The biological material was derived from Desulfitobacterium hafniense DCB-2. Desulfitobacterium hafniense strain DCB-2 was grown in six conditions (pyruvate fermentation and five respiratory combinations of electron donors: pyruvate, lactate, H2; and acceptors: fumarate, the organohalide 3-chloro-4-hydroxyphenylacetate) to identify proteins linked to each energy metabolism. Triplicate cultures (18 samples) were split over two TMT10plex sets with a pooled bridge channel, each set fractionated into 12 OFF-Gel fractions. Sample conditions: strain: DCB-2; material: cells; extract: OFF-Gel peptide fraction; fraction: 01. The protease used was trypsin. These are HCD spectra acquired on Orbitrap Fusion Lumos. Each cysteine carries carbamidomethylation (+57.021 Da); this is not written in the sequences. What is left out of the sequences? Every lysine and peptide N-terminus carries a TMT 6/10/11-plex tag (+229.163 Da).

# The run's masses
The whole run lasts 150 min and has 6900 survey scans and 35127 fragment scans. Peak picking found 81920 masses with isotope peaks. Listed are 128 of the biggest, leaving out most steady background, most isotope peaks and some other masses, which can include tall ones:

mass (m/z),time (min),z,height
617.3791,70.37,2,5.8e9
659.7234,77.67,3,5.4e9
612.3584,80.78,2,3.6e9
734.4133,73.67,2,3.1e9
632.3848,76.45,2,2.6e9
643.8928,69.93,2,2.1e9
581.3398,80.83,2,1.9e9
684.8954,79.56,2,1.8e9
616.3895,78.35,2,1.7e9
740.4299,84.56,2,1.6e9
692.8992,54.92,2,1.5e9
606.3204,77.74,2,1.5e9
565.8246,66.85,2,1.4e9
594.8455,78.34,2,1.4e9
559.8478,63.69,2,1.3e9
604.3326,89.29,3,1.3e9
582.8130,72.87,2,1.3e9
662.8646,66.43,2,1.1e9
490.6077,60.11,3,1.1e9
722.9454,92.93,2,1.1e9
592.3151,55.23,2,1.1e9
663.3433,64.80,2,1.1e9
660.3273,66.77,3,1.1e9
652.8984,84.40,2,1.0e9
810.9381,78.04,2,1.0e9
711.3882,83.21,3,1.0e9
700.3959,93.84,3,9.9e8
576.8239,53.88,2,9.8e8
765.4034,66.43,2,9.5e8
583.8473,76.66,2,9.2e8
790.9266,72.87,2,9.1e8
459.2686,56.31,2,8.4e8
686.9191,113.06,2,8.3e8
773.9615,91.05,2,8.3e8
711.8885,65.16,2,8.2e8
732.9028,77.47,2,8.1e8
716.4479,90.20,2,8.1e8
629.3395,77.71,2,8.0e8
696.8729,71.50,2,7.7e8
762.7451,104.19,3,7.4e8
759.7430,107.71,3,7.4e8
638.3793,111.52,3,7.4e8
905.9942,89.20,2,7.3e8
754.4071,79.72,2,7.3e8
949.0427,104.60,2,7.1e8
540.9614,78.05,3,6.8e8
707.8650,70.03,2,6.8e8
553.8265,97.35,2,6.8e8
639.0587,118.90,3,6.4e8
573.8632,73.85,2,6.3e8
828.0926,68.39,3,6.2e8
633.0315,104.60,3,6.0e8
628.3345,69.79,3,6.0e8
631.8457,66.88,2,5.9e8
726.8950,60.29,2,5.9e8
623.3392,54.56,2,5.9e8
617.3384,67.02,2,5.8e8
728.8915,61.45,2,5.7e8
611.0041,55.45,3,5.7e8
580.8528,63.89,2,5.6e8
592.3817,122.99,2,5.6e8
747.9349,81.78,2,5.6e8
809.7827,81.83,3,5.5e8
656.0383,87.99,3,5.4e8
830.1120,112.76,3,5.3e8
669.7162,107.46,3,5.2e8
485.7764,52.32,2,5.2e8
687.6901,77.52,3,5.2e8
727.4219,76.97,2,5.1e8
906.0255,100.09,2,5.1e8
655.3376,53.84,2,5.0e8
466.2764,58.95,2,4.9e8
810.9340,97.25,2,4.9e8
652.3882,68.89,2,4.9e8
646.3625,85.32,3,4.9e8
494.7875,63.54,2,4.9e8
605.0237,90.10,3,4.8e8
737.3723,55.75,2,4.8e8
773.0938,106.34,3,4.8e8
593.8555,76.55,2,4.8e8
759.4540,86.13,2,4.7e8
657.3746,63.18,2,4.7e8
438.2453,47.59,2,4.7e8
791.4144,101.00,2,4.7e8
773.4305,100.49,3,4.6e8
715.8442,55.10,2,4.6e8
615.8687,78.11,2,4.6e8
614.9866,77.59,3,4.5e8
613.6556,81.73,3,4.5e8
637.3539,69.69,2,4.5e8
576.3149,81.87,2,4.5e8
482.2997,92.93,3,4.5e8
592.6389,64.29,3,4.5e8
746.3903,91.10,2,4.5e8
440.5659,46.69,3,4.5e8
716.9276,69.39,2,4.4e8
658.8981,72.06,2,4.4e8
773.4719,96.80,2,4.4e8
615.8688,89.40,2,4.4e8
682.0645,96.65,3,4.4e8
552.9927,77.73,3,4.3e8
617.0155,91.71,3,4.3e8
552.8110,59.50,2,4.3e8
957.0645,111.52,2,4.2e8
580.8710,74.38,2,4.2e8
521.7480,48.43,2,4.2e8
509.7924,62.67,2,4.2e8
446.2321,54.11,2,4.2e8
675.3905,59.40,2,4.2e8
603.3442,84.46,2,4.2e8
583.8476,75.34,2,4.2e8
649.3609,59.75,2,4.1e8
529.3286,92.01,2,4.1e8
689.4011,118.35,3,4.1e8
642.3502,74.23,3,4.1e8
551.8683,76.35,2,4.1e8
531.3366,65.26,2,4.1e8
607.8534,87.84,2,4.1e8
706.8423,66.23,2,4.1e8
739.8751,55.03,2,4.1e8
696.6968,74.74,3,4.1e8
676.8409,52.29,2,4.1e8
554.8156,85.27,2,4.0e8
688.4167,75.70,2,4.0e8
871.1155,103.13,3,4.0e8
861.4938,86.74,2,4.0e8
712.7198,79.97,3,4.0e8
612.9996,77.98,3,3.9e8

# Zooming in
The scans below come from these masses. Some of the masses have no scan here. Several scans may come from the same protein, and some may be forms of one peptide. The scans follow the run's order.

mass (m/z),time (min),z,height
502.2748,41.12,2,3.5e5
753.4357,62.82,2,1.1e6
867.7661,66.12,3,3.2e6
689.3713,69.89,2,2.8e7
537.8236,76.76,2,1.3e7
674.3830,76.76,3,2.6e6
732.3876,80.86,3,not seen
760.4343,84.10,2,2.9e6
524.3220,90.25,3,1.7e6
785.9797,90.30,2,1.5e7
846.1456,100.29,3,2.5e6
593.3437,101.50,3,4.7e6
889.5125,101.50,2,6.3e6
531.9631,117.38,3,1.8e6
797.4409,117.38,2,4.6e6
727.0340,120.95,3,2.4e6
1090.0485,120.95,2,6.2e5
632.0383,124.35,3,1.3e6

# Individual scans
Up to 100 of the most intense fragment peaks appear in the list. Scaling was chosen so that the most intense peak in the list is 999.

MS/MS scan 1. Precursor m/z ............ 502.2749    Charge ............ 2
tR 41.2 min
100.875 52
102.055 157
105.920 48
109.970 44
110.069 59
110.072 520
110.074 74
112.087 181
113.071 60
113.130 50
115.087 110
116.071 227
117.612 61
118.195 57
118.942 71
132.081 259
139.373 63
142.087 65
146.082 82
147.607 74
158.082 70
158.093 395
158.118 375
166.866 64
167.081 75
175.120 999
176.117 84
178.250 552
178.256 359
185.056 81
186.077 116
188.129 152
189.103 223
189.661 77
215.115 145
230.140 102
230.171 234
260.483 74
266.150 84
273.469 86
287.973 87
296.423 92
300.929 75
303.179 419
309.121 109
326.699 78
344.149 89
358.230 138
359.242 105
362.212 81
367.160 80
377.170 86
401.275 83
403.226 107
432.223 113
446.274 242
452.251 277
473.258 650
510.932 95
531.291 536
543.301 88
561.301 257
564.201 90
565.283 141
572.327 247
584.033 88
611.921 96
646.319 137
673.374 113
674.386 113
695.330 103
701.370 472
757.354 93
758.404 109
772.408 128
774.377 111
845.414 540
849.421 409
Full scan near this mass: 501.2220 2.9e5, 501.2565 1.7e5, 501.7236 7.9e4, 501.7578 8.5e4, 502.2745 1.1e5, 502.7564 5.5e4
Interpreted peaks: 102.06 -> imm. E, 112.09 -> imm. R-17, 158.09 -> y1-17, 175.12 -> y1, 215.12 -> y2-17, 230.17 -> cleaved tag, 266.15 -> y5^2+, 303.18 -> y3, 344.15 -> DVE internal, 358.23 -> b1, 432.22 -> y4, 473.26 -> b2, 531.29 -> y5, 572.33 -> b3, 646.32 -> y6, 673.37 -> a4, 701.37 -> b4, 772.41 -> b5
Top candidate: QDVEAGR
Confidence in the match: 99%

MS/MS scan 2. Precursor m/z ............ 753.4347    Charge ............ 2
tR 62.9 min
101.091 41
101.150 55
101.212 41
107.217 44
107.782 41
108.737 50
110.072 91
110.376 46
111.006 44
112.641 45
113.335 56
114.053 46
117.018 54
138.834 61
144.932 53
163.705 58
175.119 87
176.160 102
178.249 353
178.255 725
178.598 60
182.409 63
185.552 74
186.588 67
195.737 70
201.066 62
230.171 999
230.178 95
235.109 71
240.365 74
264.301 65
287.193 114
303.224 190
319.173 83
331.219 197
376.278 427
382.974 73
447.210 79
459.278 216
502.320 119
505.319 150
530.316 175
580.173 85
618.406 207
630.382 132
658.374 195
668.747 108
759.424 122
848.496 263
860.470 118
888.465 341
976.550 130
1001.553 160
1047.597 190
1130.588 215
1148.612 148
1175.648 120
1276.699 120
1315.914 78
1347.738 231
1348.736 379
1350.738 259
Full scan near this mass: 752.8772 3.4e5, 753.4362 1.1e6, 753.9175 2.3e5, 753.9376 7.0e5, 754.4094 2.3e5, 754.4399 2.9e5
Interpreted peaks: 230.17 -> cleaved tag, 303.22 -> a1, 331.22 -> b1, 376.28 -> y1, 459.28 -> b2, 502.32 -> a3, 505.32 -> y2, 530.32 -> b3, 618.41 -> y3, 630.38 -> a4, 658.37 -> b4, 759.42 -> b5, 848.50 -> y5, 860.47 -> a6, 888.47 -> b6, 976.55 -> y6, 1001.55 -> b7, 1047.60 -> y7, 1130.59 -> b8, 1175.65 -> y8
Top candidate: TQAQTELEK
Confidence in the match: 99%

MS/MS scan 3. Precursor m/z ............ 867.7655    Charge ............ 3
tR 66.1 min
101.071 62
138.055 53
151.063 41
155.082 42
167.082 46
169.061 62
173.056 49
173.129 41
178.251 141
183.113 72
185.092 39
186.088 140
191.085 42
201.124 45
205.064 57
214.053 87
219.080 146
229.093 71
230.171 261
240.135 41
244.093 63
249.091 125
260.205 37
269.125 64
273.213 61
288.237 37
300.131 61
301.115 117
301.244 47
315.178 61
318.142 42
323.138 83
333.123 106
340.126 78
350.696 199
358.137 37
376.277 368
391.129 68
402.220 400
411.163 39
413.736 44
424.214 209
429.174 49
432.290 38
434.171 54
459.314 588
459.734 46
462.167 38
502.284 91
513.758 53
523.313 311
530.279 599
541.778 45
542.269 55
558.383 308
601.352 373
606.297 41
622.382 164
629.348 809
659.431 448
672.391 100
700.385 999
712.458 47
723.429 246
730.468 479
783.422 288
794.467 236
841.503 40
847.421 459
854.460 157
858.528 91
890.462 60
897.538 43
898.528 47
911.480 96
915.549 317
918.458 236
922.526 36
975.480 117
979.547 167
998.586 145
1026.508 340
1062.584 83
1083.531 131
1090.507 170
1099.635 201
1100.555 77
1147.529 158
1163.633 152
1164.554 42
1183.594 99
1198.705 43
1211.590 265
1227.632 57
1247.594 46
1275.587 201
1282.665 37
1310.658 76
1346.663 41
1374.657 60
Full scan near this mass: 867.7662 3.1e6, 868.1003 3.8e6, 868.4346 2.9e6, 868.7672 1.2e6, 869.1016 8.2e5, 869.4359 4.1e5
Interpreted peaks: 101.07 -> imm. Q, 230.17 -> cleaved tag, 244.09 -> AGD internal, 301.12 -> DGQ internal, 358.14 -> GDGQ internal, 376.28 -> y1, 391.13 -> M[Oxidation]AGD internal, 402.22 -> b2, 502.28 -> a3, 530.28 -> b3, 601.35 -> a4, 629.35 -> b4, 672.39 -> a5, 700.39 -> b5, 783.42 -> b6-64, 847.42 -> b6, 854.46 -> b7-64, 890.46 -> a7, 911.48 -> b8-64, 918.46 -> b7, 975.48 -> b8, 1026.51 -> b9-64, 1083.53 -> b10-64, 1090.51 -> b9, 1147.53 -> b10, 1211.59 -> b11-64, 1227.63 -> y9, 1247.59 -> a11, 1275.59 -> b11, 1310.66 -> b12-64, 1346.66 -> a12, 1374.66 -> b12
Top candidate: GDQVAM[Oxidation]AGDGQVTM[Dioxidation]GQATVMK
Confidence in the match: 50%
Other possibilities: GDQVAM[Oxidation]AGDGQVTMGQATVM[Dioxidation]K (confidence 40%)
Positional isomers that this scan does not fully resolve.

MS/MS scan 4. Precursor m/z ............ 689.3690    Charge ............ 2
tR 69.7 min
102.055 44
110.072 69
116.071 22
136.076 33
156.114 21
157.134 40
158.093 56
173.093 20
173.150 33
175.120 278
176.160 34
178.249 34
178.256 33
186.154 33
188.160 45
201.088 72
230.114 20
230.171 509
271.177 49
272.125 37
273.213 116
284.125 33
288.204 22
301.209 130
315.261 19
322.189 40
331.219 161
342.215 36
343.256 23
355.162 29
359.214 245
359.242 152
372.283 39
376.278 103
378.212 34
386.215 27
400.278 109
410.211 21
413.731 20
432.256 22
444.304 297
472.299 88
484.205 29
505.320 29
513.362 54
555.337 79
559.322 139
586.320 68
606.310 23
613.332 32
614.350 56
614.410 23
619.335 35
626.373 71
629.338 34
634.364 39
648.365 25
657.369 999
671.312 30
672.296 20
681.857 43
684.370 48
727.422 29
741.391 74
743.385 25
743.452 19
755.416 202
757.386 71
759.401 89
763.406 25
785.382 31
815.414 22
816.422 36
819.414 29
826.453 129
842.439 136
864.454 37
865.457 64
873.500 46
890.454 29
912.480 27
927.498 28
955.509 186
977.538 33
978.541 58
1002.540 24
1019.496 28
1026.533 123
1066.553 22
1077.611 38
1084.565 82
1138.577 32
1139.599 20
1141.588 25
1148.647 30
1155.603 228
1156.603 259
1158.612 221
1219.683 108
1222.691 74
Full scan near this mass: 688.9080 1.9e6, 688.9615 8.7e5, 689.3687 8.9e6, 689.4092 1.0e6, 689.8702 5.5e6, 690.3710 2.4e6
Interpreted peaks: 102.06 -> imm. E, 158.09 -> y1-17, 175.12 -> y1, 230.17 -> cleaved tag, 271.18 -> y2-17, 272.13 -> AEA internal, 288.20 -> y2, 331.22 -> a1, 342.22 -> y3-17, 359.21 -> b1, 359.24 -> y3, 444.30 -> a2, 472.30 -> b2, 555.34 -> b3-64, 559.32 -> y5, 619.34 -> b3, 626.37 -> b4-64, 657.37 -> p-64^2+, 741.39 -> y7-18, 755.42 -> b5-64, 759.40 -> y7, 819.41 -> b5, 826.45 -> b6-64, 842.44 -> y8-64, 890.45 -> b6, 1019.50 -> b7, 1026.53 -> b8-64
Top candidate: EIM[Oxidation]AEAEAIR
Confidence in the match: 99%

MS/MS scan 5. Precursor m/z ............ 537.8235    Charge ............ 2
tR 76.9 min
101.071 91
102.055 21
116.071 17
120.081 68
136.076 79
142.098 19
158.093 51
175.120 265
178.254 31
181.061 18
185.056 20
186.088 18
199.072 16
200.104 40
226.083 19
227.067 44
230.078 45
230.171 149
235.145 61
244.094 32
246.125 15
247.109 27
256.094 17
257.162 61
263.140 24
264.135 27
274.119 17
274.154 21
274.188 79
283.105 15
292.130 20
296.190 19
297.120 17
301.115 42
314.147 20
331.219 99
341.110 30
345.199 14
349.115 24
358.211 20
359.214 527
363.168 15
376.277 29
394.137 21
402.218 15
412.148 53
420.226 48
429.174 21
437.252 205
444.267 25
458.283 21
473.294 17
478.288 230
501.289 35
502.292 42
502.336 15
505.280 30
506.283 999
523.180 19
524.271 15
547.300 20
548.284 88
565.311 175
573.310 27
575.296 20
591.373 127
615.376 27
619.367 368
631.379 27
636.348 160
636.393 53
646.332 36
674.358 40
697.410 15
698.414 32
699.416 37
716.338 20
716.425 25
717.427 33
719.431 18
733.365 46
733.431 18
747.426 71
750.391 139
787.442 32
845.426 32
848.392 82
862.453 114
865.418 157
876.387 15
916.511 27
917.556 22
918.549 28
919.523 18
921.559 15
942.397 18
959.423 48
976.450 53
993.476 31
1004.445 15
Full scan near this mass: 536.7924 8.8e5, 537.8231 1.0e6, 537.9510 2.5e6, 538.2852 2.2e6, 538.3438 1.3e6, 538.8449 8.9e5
Interpreted peaks: 102.06 -> imm. E, 158.09 -> y1-17, 175.12 -> y1, 230.17 -> cleaved tag, 444.27 -> b2, 502.34 -> y4, 573.31 -> b3, 631.38 -> y5, 674.36 -> b4, 787.44 -> b5
Top candidate: VDETLLR
Confidence in the match: 55%

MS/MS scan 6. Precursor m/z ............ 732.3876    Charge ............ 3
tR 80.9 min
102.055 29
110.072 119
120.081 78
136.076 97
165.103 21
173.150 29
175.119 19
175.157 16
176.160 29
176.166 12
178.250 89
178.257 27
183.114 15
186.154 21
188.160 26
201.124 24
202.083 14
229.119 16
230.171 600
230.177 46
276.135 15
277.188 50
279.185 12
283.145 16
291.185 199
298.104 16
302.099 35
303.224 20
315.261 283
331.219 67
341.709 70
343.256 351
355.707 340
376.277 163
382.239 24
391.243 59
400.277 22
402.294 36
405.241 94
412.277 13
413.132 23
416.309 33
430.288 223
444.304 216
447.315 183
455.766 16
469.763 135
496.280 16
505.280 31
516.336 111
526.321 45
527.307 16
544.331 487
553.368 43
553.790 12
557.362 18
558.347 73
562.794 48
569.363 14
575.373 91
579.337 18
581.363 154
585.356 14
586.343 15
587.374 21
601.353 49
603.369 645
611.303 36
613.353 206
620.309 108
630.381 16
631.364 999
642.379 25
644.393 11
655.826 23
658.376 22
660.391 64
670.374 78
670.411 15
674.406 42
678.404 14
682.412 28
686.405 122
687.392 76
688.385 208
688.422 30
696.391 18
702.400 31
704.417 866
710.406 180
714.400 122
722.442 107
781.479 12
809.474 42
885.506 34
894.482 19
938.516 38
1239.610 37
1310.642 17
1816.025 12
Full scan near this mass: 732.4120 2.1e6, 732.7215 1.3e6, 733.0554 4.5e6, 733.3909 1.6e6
Interpreted peaks: 102.06 -> imm. E, 110.07 -> imm. H, 120.08 -> imm. F, 136.08 -> imm. Y, 230.17 -> cleaved tag, 291.19 -> b3^2+, 302.10 -> ADD internal, 303.22 -> a1, 331.22 -> b1, 355.71 -> b4^2+, 376.28 -> y1, 405.24 -> b5^2+, 416.31 -> a2, 430.29 -> y2-17, 444.30 -> b2, 447.32 -> y2, 469.76 -> b6^2+, 496.28 -> b7-18^2+, 505.28 -> b7^2+, 553.37 -> a3, 553.79 -> b8-18^2+, 557.36 -> y3-18, 558.35 -> y3-17, 562.79 -> b8^2+, 575.37 -> y3, 581.36 -> b3, 611.30 -> b9-18^2+, 620.31 -> b9^2+, 655.83 -> b10^2+, 682.41 -> a4, 710.41 -> b4, 722.44 -> y4, 781.48 -> a5, 809.47 -> b5, 885.51 -> y5, 938.52 -> b6, 1239.61 -> b9, 1310.64 -> b10
Top candidate: TLHEVEADDAYFQAK
Confidence in the match: 99%

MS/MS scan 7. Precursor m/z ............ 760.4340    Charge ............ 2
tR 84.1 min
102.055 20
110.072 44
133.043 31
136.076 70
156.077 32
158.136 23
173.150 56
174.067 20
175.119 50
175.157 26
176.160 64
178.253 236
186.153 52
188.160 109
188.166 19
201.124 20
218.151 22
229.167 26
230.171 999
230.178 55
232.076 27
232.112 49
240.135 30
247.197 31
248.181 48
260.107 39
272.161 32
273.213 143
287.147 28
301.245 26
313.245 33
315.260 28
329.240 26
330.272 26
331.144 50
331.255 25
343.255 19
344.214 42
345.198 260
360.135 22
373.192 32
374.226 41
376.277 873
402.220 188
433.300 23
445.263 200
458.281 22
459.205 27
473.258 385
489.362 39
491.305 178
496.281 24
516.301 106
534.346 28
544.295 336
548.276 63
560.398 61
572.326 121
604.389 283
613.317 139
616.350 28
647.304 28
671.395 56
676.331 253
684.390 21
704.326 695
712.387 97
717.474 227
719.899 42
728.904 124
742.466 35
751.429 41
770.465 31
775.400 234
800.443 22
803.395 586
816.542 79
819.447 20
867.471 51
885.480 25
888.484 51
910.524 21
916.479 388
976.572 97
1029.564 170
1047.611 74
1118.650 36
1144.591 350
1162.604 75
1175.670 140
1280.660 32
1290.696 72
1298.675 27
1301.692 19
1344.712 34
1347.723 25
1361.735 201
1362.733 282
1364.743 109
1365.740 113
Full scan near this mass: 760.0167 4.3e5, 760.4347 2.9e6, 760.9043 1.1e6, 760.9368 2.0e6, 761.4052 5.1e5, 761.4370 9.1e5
Interpreted peaks: 133.04 -> imm. C(cam), 230.17 -> cleaved tag, 232.08 -> AC internal, 232.11 -> CV-28 internal, 260.11 -> CV internal, 331.14 -> ACV internal, 345.20 -> b1, 360.14 -> GAAC internal, 373.19 -> CVI internal, 374.23 -> a2, 376.28 -> y1, 402.22 -> b2, 445.26 -> a3, 473.26 -> b3, 491.31 -> y2, 516.30 -> a4, 544.30 -> b4, 604.39 -> y3, 676.33 -> a5, 704.33 -> b5, 717.47 -> y4, 751.43 -> p-18^2+, 775.40 -> a6, 803.40 -> b6, 816.54 -> y5, 888.48 -> a7, 916.48 -> b7, 976.57 -> y6, 1029.56 -> b8, 1047.61 -> y7, 1118.65 -> y8, 1144.59 -> b9, 1175.67 -> y9
Top candidate: DGAACVILDK
Confidence in the match: 99%

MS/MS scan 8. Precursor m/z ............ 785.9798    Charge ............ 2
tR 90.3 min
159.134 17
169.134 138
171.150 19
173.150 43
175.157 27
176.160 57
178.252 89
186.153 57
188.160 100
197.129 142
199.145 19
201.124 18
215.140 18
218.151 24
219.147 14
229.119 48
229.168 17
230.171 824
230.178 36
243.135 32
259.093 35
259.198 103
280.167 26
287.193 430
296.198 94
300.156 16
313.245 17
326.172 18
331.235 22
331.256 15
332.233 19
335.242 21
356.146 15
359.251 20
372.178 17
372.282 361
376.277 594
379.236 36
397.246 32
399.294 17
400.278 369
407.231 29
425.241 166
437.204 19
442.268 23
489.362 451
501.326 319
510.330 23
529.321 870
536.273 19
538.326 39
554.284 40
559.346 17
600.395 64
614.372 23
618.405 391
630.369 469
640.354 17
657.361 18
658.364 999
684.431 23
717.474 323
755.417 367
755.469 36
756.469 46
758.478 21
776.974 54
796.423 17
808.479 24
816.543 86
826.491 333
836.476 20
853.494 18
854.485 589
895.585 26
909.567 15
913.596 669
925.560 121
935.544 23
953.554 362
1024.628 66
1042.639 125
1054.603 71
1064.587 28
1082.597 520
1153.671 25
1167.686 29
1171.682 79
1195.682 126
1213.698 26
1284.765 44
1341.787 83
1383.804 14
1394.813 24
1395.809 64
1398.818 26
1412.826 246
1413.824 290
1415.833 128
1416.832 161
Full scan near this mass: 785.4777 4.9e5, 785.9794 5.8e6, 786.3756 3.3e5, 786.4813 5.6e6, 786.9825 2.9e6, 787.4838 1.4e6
Interpreted peaks: 169.13 -> PV-28 internal, 171.15 -> VV-28 internal, 197.13 -> PV internal, 199.15 -> VV internal, 201.12 -> VE-28 internal, 215.14 -> LE-28 internal, 229.12 -> VE internal, 230.17 -> cleaved tag, 243.14 -> LE internal, 259.09 -> EE internal, 259.20 -> a1, 287.19 -> b1, 296.20 -> PVV internal, 326.17 -> EPV internal, 356.15 -> EEP internal, 359.25 -> y1-17, 372.18 -> LEE internal, 372.28 -> a2, 376.28 -> y1, 400.28 -> b2, 425.24 -> EPVV internal, 489.36 -> y2, 501.33 -> a3, 529.32 -> b3, 538.33 -> PVVEI internal, 600.40 -> y3-18, 618.41 -> y3, 630.37 -> a4, 640.35 -> b4-18, 658.36 -> b4, 717.47 -> y4, 755.42 -> b5, 776.97 -> p-18^2+, 816.54 -> y5, 826.49 -> a6, 836.48 -> b6-18, 854.49 -> b6, 895.59 -> y6-18, 913.60 -> y6, 925.56 -> a7, 935.54 -> b7-18, 953.55 -> b7, 1024.63 -> y7-18, 1042.64 -> y7, 1054.60 -> a8, 1064.59 -> b8-18, 1082.60 -> b8, 1153.67 -> y8-18, 1167.69 -> a9, 1171.68 -> y8, 1195.68 -> b9, 1284.77 -> y9
Top candidate: GLEEPVVEIK
Confidence in the match: 99%

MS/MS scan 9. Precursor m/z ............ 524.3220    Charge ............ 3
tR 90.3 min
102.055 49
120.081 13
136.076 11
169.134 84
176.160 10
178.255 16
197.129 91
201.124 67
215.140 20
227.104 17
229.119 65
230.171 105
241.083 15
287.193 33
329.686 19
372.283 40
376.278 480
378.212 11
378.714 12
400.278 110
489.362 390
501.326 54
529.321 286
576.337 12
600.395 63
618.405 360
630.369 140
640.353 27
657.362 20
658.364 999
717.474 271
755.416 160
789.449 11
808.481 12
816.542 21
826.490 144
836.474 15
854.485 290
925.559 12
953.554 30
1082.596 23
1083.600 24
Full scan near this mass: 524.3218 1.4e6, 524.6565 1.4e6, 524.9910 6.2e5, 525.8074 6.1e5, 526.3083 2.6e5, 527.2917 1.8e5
Same neutral mass as scan 8, at another charge and at about the same time. The peaks in common include scan 8's b6, b7, b8, y1, y2, y3, y4 and y5.
Interpreted peaks: 102.06 -> imm. E, 169.13 -> PV-28 internal, 197.13 -> PV internal, 201.12 -> VE-28 internal, 227.10 -> EP internal, 229.12 -> VE internal, 230.17 -> cleaved tag, 287.19 -> b1, 372.28 -> a2, 376.28 -> y1, 400.28 -> b2, 489.36 -> y2, 501.33 -> a3, 529.32 -> b3, 600.40 -> y3-18, 618.41 -> y3, 630.37 -> a4, 640.35 -> b4-18, 658.36 -> b4, 717.47 -> y4, 755.42 -> b5, 816.54 -> y5, 826.49 -> a6, 836.47 -> b6-18, 854.49 -> b6, 925.56 -> a7, 953.55 -> b7, 1082.60 -> b8, 1083.60 -> b8 isotope
Top candidate: GLEEPVVEIK
Confidence in the match: 99%

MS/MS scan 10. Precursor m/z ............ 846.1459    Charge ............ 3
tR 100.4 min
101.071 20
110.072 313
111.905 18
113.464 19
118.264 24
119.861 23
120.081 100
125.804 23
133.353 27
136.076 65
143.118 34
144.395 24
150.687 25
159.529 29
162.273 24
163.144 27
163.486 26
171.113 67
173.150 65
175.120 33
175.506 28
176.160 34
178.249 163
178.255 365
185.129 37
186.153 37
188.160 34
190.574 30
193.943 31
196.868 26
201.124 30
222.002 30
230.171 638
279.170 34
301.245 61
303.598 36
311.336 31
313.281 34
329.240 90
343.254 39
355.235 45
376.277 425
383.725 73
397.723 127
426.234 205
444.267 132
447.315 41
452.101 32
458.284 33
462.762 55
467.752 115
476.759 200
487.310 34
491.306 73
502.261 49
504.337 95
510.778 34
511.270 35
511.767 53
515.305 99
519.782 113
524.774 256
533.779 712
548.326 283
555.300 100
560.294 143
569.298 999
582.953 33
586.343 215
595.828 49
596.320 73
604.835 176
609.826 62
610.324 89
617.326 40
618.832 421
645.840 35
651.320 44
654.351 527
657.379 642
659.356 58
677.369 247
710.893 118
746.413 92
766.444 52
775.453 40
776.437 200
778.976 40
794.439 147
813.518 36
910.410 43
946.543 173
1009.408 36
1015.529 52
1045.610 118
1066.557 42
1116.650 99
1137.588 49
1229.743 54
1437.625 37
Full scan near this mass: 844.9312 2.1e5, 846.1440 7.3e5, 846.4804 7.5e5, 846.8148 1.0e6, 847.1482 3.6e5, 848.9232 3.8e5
Interpreted peaks: -
Top candidate: unassigned

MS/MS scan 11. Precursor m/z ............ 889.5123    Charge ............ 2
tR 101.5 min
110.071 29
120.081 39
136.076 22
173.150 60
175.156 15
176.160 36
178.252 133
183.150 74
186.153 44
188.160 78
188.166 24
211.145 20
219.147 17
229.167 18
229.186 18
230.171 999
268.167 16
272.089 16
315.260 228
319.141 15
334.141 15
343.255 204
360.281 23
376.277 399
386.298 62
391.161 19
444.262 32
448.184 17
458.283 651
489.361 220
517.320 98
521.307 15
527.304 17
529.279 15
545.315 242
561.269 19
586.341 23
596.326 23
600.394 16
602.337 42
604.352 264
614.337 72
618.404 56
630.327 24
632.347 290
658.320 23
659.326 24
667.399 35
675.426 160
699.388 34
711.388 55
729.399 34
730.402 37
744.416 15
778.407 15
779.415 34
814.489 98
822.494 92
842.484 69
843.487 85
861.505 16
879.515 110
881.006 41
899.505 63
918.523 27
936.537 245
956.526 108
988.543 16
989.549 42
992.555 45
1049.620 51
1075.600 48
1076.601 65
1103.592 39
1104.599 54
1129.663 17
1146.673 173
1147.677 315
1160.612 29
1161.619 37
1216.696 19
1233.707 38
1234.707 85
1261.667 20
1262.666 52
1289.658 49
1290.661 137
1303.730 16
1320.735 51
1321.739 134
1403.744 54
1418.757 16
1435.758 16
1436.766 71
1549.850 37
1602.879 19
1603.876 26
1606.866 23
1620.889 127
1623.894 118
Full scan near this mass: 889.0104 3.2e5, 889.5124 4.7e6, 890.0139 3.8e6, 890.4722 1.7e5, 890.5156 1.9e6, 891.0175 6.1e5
Interpreted peaks: 120.08 -> imm. F, 183.15 -> PI-28 internal, 211.15 -> PI internal, 230.17 -> cleaved tag, 268.17 -> PIG internal, 315.26 -> a1, 319.14 -> GGFG internal, 334.14 -> FGE internal, 343.26 -> b1, 376.28 -> y1, 391.16 -> GFGE internal, 458.28 -> b2, 489.36 -> y2, 517.32 -> a3, 527.30 -> b3-18, 529.28 -> PIGGFG internal, 545.32 -> b3, 600.39 -> y3-18, 604.35 -> a4, 614.34 -> b4-18, 618.40 -> y3, 632.35 -> b4, 675.43 -> y4, 711.39 -> b5-18, 729.40 -> b5, 814.49 -> a6, 822.49 -> y5, 842.48 -> b6, 861.51 -> y6-18, 879.52 -> y6, 899.51 -> b7, 918.52 -> y7-18, 936.54 -> y7, 956.53 -> b8, 1049.62 -> y8, 1075.60 -> a9, 1076.60 -> a9 isotope, 1103.59 -> b9, 1146.67 -> y9, 1160.61 -> b10, 1161.62 -> b10 isotope, 1233.71 -> y10, 1261.67 -> a11, 1289.66 -> b11, 1320.74 -> y11, 1435.76 -> y12
Top candidate: LDSSPIGGFGELK
Confidence in the match: 99%

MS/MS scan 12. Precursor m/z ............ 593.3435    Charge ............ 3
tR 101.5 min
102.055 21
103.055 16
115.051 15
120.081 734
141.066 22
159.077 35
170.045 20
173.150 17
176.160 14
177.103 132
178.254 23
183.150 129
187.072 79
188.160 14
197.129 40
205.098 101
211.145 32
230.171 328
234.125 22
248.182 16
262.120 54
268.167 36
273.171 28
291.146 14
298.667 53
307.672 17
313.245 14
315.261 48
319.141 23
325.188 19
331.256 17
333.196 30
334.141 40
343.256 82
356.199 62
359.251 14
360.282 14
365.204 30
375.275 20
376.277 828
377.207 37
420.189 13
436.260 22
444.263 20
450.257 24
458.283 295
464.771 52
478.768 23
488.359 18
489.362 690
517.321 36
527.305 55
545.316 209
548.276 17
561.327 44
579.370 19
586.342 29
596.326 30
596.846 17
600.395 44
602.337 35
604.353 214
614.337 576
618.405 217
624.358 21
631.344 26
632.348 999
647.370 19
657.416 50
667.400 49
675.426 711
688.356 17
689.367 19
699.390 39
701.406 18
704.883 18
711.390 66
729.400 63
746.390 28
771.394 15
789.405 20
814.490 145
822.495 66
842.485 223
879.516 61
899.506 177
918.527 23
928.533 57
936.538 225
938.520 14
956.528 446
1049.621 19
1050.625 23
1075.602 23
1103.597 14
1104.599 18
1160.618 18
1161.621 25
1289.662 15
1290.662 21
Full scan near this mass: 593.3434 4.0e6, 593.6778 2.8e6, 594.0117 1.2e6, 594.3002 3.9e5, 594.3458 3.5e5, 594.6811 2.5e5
The same neutral mass as scan 11, in a different charge state and at about the same time. The peaks in common include that scan's y1, y2, y3, y4, y5, y6, y7 and y8.
Interpreted peaks: 102.06 -> imm. E, 115.05 -> GG internal, 120.08 -> imm. F, 159.08 -> GE-28 internal, 177.10 -> GF-28 internal, 183.15 -> PI-28 internal, 187.07 -> GE internal, 205.10 -> GF internal, 211.15 -> PI internal, 230.17 -> cleaved tag, 262.12 -> GGF internal, 268.17 -> PIG internal, 315.26 -> a1, 319.14 -> GGFG internal, 325.19 -> PIGG internal, 334.14 -> FGE internal, 343.26 -> b1, 359.25 -> y1-17, 376.28 -> y1, 458.28 -> b2, 489.36 -> y2, 517.32 -> a3, 527.31 -> b3-18, 545.32 -> b3, 600.40 -> y3-18, 604.35 -> a4, 614.34 -> b4-18, 618.41 -> y3, 632.35 -> b4, 657.42 -> y4-18, 675.43 -> y4, 701.41 -> a5, 711.39 -> b5-18, 729.40 -> b5, 814.49 -> a6, 822.50 -> y5, 842.49 -> b6, 879.52 -> y6, 899.51 -> b7, 918.53 -> y7-18, 928.53 -> a8, 936.54 -> y7, 938.52 -> b8-18, 956.53 -> b8, 1049.62 -> y8, 1050.63 -> y8 isotope, 1075.60 -> a9, 1103.60 -> b9, 1104.60 -> b9 isotope, 1160.62 -> b10, 1161.62 -> b10 isotope, 1289.66 -> b11, 1290.66 -> b11 isotope
Top candidate: LDSSPIGGFGELK
Confidence in the match: 99%

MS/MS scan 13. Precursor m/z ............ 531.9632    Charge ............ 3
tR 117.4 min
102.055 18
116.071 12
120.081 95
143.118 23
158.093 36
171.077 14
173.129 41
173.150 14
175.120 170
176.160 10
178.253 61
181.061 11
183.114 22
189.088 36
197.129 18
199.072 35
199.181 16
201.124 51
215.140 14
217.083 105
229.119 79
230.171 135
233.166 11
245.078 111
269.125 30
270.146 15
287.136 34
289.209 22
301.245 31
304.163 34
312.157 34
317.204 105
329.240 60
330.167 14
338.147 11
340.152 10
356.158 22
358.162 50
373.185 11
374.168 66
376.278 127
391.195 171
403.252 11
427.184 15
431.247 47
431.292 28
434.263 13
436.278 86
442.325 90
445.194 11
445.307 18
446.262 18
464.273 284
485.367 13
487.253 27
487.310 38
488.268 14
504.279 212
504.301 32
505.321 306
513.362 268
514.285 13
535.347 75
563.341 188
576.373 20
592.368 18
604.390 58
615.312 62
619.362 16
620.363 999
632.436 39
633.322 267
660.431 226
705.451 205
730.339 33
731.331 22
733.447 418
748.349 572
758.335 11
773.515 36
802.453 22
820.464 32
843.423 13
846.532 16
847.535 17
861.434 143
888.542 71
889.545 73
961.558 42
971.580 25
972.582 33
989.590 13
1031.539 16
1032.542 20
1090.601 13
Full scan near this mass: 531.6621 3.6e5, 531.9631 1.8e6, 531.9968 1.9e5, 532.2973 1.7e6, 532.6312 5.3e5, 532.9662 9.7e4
Interpreted peaks: 102.06 -> imm. E, 120.08 -> imm. F, 158.09 -> y1-17, 173.13 -> LS-28 internal, 175.12 -> y1, 183.11 -> LS-18 internal, 189.09 -> SE-28 internal, 199.07 -> SE-18 internal, 201.12 -> LS internal, 217.08 -> SE internal, 229.12 -> ID internal, 230.17 -> cleaved tag, 245.08 -> DE internal, 287.14 -> y2-17, 289.21 -> a1, 304.16 -> y2, 312.16 -> ELS-18 internal, 317.20 -> b1, 330.17 -> ELS internal, 340.15 -> IDE-18 internal, 358.16 -> IDE internal, 373.19 -> y3-18, 374.17 -> y3-17, 391.20 -> y3, 436.28 -> a2, 445.19 -> DELS internal, 446.26 -> b2-18, 464.27 -> b2, 487.25 -> y4-17, 504.28 -> y4, 535.35 -> a3, 563.34 -> b3, 592.37 -> a4, 615.31 -> y5-18, 620.36 -> b4, 633.32 -> y5, 705.45 -> a5, 730.34 -> y6-18, 733.45 -> b5, 748.35 -> y6, 843.42 -> y7-18, 846.53 -> b6, 847.54 -> b6 isotope, 861.43 -> y7, 961.56 -> b7, 1031.54 -> y9, 1032.54 -> y9 isotope, 1090.60 -> b8
Top candidate: SFVGLIDELSER
Confidence in the match: 99%

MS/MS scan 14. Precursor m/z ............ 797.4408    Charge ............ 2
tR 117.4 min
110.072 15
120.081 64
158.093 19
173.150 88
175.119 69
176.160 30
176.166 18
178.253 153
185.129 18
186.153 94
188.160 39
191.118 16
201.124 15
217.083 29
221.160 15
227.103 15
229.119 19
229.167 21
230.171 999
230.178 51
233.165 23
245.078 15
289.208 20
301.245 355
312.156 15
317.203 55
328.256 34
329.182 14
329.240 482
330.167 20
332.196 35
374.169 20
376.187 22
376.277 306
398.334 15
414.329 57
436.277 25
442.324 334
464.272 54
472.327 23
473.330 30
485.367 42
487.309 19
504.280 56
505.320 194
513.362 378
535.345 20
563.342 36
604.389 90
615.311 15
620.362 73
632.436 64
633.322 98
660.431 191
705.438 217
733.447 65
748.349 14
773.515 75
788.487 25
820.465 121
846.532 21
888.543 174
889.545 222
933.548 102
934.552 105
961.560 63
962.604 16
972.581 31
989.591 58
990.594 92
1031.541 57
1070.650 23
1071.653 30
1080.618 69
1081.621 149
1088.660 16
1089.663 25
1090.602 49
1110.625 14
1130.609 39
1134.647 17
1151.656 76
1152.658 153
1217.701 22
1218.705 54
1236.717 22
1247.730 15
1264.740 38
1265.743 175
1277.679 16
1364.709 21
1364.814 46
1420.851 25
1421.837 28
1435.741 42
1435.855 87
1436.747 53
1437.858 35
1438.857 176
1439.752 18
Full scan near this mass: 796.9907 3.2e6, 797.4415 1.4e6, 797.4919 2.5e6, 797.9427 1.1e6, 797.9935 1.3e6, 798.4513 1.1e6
Same neutral mass as scan 13, at another charge and at about the same time. The peaks in common include that scan's b6, b7, b8, y1, y4, y5, y6 and y9.
Interpreted peaks: 120.08 -> imm. F, 158.09 -> y1-17, 175.12 -> y1, 230.17 -> cleaved tag, 289.21 -> a1, 317.20 -> b1, 374.17 -> y3-17, 436.28 -> a2, 464.27 -> b2, 504.28 -> y4, 535.35 -> a3, 563.34 -> b3, 615.31 -> y5-18, 620.36 -> b4, 633.32 -> y5, 733.45 -> b5, 748.35 -> y6, 846.53 -> b6, 961.56 -> b7, 1031.54 -> y9, 1090.60 -> b8, 1130.61 -> y10, 1277.68 -> y11
Top candidate: SFVGLIDELSER
Confidence in the match: 90%

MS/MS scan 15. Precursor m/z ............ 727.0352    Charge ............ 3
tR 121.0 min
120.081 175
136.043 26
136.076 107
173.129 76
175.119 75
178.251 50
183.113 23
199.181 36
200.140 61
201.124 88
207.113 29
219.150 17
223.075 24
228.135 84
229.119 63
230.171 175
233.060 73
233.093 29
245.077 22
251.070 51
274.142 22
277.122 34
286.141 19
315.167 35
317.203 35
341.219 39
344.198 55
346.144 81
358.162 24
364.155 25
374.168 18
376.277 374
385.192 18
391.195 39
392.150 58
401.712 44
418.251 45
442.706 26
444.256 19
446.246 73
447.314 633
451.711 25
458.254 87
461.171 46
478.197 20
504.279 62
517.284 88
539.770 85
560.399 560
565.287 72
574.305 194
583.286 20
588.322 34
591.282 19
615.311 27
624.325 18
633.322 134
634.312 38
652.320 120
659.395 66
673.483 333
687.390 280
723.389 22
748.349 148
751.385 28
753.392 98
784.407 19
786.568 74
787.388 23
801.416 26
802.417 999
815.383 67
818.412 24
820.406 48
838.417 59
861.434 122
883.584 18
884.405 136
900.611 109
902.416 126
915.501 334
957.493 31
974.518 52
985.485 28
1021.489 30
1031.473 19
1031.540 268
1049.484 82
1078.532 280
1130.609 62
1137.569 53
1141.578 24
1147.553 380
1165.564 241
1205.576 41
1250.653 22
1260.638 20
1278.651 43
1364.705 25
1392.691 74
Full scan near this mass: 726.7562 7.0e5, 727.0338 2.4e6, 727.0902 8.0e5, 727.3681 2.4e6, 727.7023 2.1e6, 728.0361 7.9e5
Relative to scan 13, this peptide measures about 585.22 Da heavier. Shared peaks include that scan's b1, y1, y3, y4, y5, y6, y7 and y9. Shifted by that mass: that scan's b2 to 1049.48 (b7 here), b4 to 1205.58 (b9 here).
Interpreted peaks: 120.08 -> imm. F, 136.08 -> imm. Y, 175.12 -> y1, 230.17 -> cleaved tag, 317.20 -> b1, 358.16 -> IDE internal, 374.17 -> y3-17, 391.20 -> y3, 418.25 -> b2, 504.28 -> y4, 565.29 -> b3, 588.32 -> b4-64, 615.31 -> y5-18, 624.33 -> a4, 633.32 -> y5, 634.31 -> b4-18, 652.32 -> b4, 748.35 -> y6, 751.39 -> b5-64, 787.39 -> a5, 815.38 -> b5, 838.42 -> b6-64, 861.43 -> y7, 884.41 -> b6-18, 902.42 -> b6, 957.49 -> y8-17, 974.52 -> y8, 985.49 -> b7-64, 1021.49 -> a7, 1031.47 -> b7-18, 1031.54 -> y9, 1049.48 -> b7, 1130.61 -> y10, 1141.58 -> b9-64, 1205.58 -> b9, 1364.71 -> y12
Top candidate: STM[Oxidation]SYSFVGLIDELSER
Confidence in the match: 99%

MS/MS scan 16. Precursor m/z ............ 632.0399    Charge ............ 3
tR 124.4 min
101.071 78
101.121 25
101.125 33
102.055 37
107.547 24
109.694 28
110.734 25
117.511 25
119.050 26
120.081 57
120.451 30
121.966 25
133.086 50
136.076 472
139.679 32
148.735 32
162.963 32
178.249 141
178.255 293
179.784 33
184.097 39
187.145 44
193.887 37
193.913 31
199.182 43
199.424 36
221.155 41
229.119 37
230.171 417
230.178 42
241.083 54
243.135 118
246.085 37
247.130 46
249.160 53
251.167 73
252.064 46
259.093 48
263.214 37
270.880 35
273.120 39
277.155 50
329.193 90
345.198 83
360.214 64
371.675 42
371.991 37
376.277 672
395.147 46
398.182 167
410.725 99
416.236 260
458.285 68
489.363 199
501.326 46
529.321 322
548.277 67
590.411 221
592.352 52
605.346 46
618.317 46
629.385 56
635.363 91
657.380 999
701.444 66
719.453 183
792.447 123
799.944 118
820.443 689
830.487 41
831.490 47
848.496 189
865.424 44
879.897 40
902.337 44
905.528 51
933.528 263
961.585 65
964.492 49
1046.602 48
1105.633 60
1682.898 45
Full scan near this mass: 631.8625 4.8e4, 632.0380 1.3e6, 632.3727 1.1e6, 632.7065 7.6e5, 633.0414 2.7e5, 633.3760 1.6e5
Interpreted peaks: 101.07 -> imm. Q, 102.06 -> imm. E, 136.08 -> imm. Y, 230.17 -> cleaved tag, 241.08 -> EE-18 internal, 243.14 -> LE internal, 249.16 -> YI-28 internal, 259.09 -> EE internal, 277.16 -> YI internal, 345.20 -> b1, 376.28 -> y1, 416.24 -> b2, 489.36 -> y2, 501.33 -> a3, 529.32 -> b3, 590.41 -> y3, 629.39 -> a4, 657.38 -> b4, 701.44 -> y4-18, 719.45 -> y4, 792.45 -> a5, 820.44 -> b5, 830.49 -> y5-18, 848.50 -> y5, 905.53 -> a6, 933.53 -> b6, 961.59 -> y6
Top candidate: DAIQYILEETLK
Confidence in the match: 99%

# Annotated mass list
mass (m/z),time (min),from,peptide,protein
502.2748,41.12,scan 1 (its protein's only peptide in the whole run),QDVEAGR,2-dehydropantoate 2-reductase (B8G1D5) (rests on one peptide)
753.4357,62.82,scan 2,TQAQTELEK,Flagellar assembly protein FliH (B8FTR4)
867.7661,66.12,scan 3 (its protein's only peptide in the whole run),GDQVAM[Oxidation]AGDGQVTM[Dioxidation]GQATVMK (site uncertain),hslV (rests on one peptide)
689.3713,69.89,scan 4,EIM[Oxidation]AEAEAIR,Flagellar assembly protein FliH (B8FTR4)
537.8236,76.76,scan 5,VDETLLR (uncertain),"Flagellar assembly protein FliH (B8FTR4), if the peptide is right"
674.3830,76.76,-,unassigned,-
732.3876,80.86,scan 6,TLHEVEADDAYFQAK,"Primosome, DnaD subunit (B8FX91)"
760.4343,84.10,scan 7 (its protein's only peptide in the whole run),DGAACVILDK,murG (rests on one peptide)
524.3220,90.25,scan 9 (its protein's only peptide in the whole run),GLEEPVVEIK,Signal transduction histidine kinase regulating citrate/malate metabolism (B8FUS0) (rests on one peptide)
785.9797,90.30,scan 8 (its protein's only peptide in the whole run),GLEEPVVEIK,Signal transduction histidine kinase regulating citrate/malate metabolism (B8FUS0) (rests on one peptide)
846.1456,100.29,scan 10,unassigned,-
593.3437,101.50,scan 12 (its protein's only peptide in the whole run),LDSSPIGGFGELK,Metallophosphoesterase (B8G2P4) (rests on one peptide)
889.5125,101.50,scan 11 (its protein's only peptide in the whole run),LDSSPIGGFGELK,Metallophosphoesterase (B8G2P4) (rests on one peptide)
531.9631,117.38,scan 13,SFVGLIDELSER,"Primosome, DnaD subunit (B8FX91)"
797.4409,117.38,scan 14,SFVGLIDELSER,"Primosome, DnaD subunit (B8FX91)"
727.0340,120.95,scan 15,STM[Oxidation]SYSFVGLIDELSER,"Primosome, DnaD subunit (B8FX91)"
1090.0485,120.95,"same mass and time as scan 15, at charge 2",STM[Oxidation]SYSFVGLIDELSER,"Primosome, DnaD subunit (B8FX91)"
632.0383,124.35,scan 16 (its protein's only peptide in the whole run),DAIQYILEETLK,Beta-lactamase domain protein (B8FPY0) (rests on one peptide)

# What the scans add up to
- Scans 2 and 4: 2 peptides of Flagellar assembly protein FliH (Dhaf_4148, B8FTR4). These scans cover residues 79-97 of its 289 residues. Scan 5 may belong here too.
- Scans 6, 13, 14 and 15: 3 peptides of Primosome, DnaD subunit (Dhaf_2786, B8FX91). These scans cover residues 98-114 and 215-229 of its 258 residues.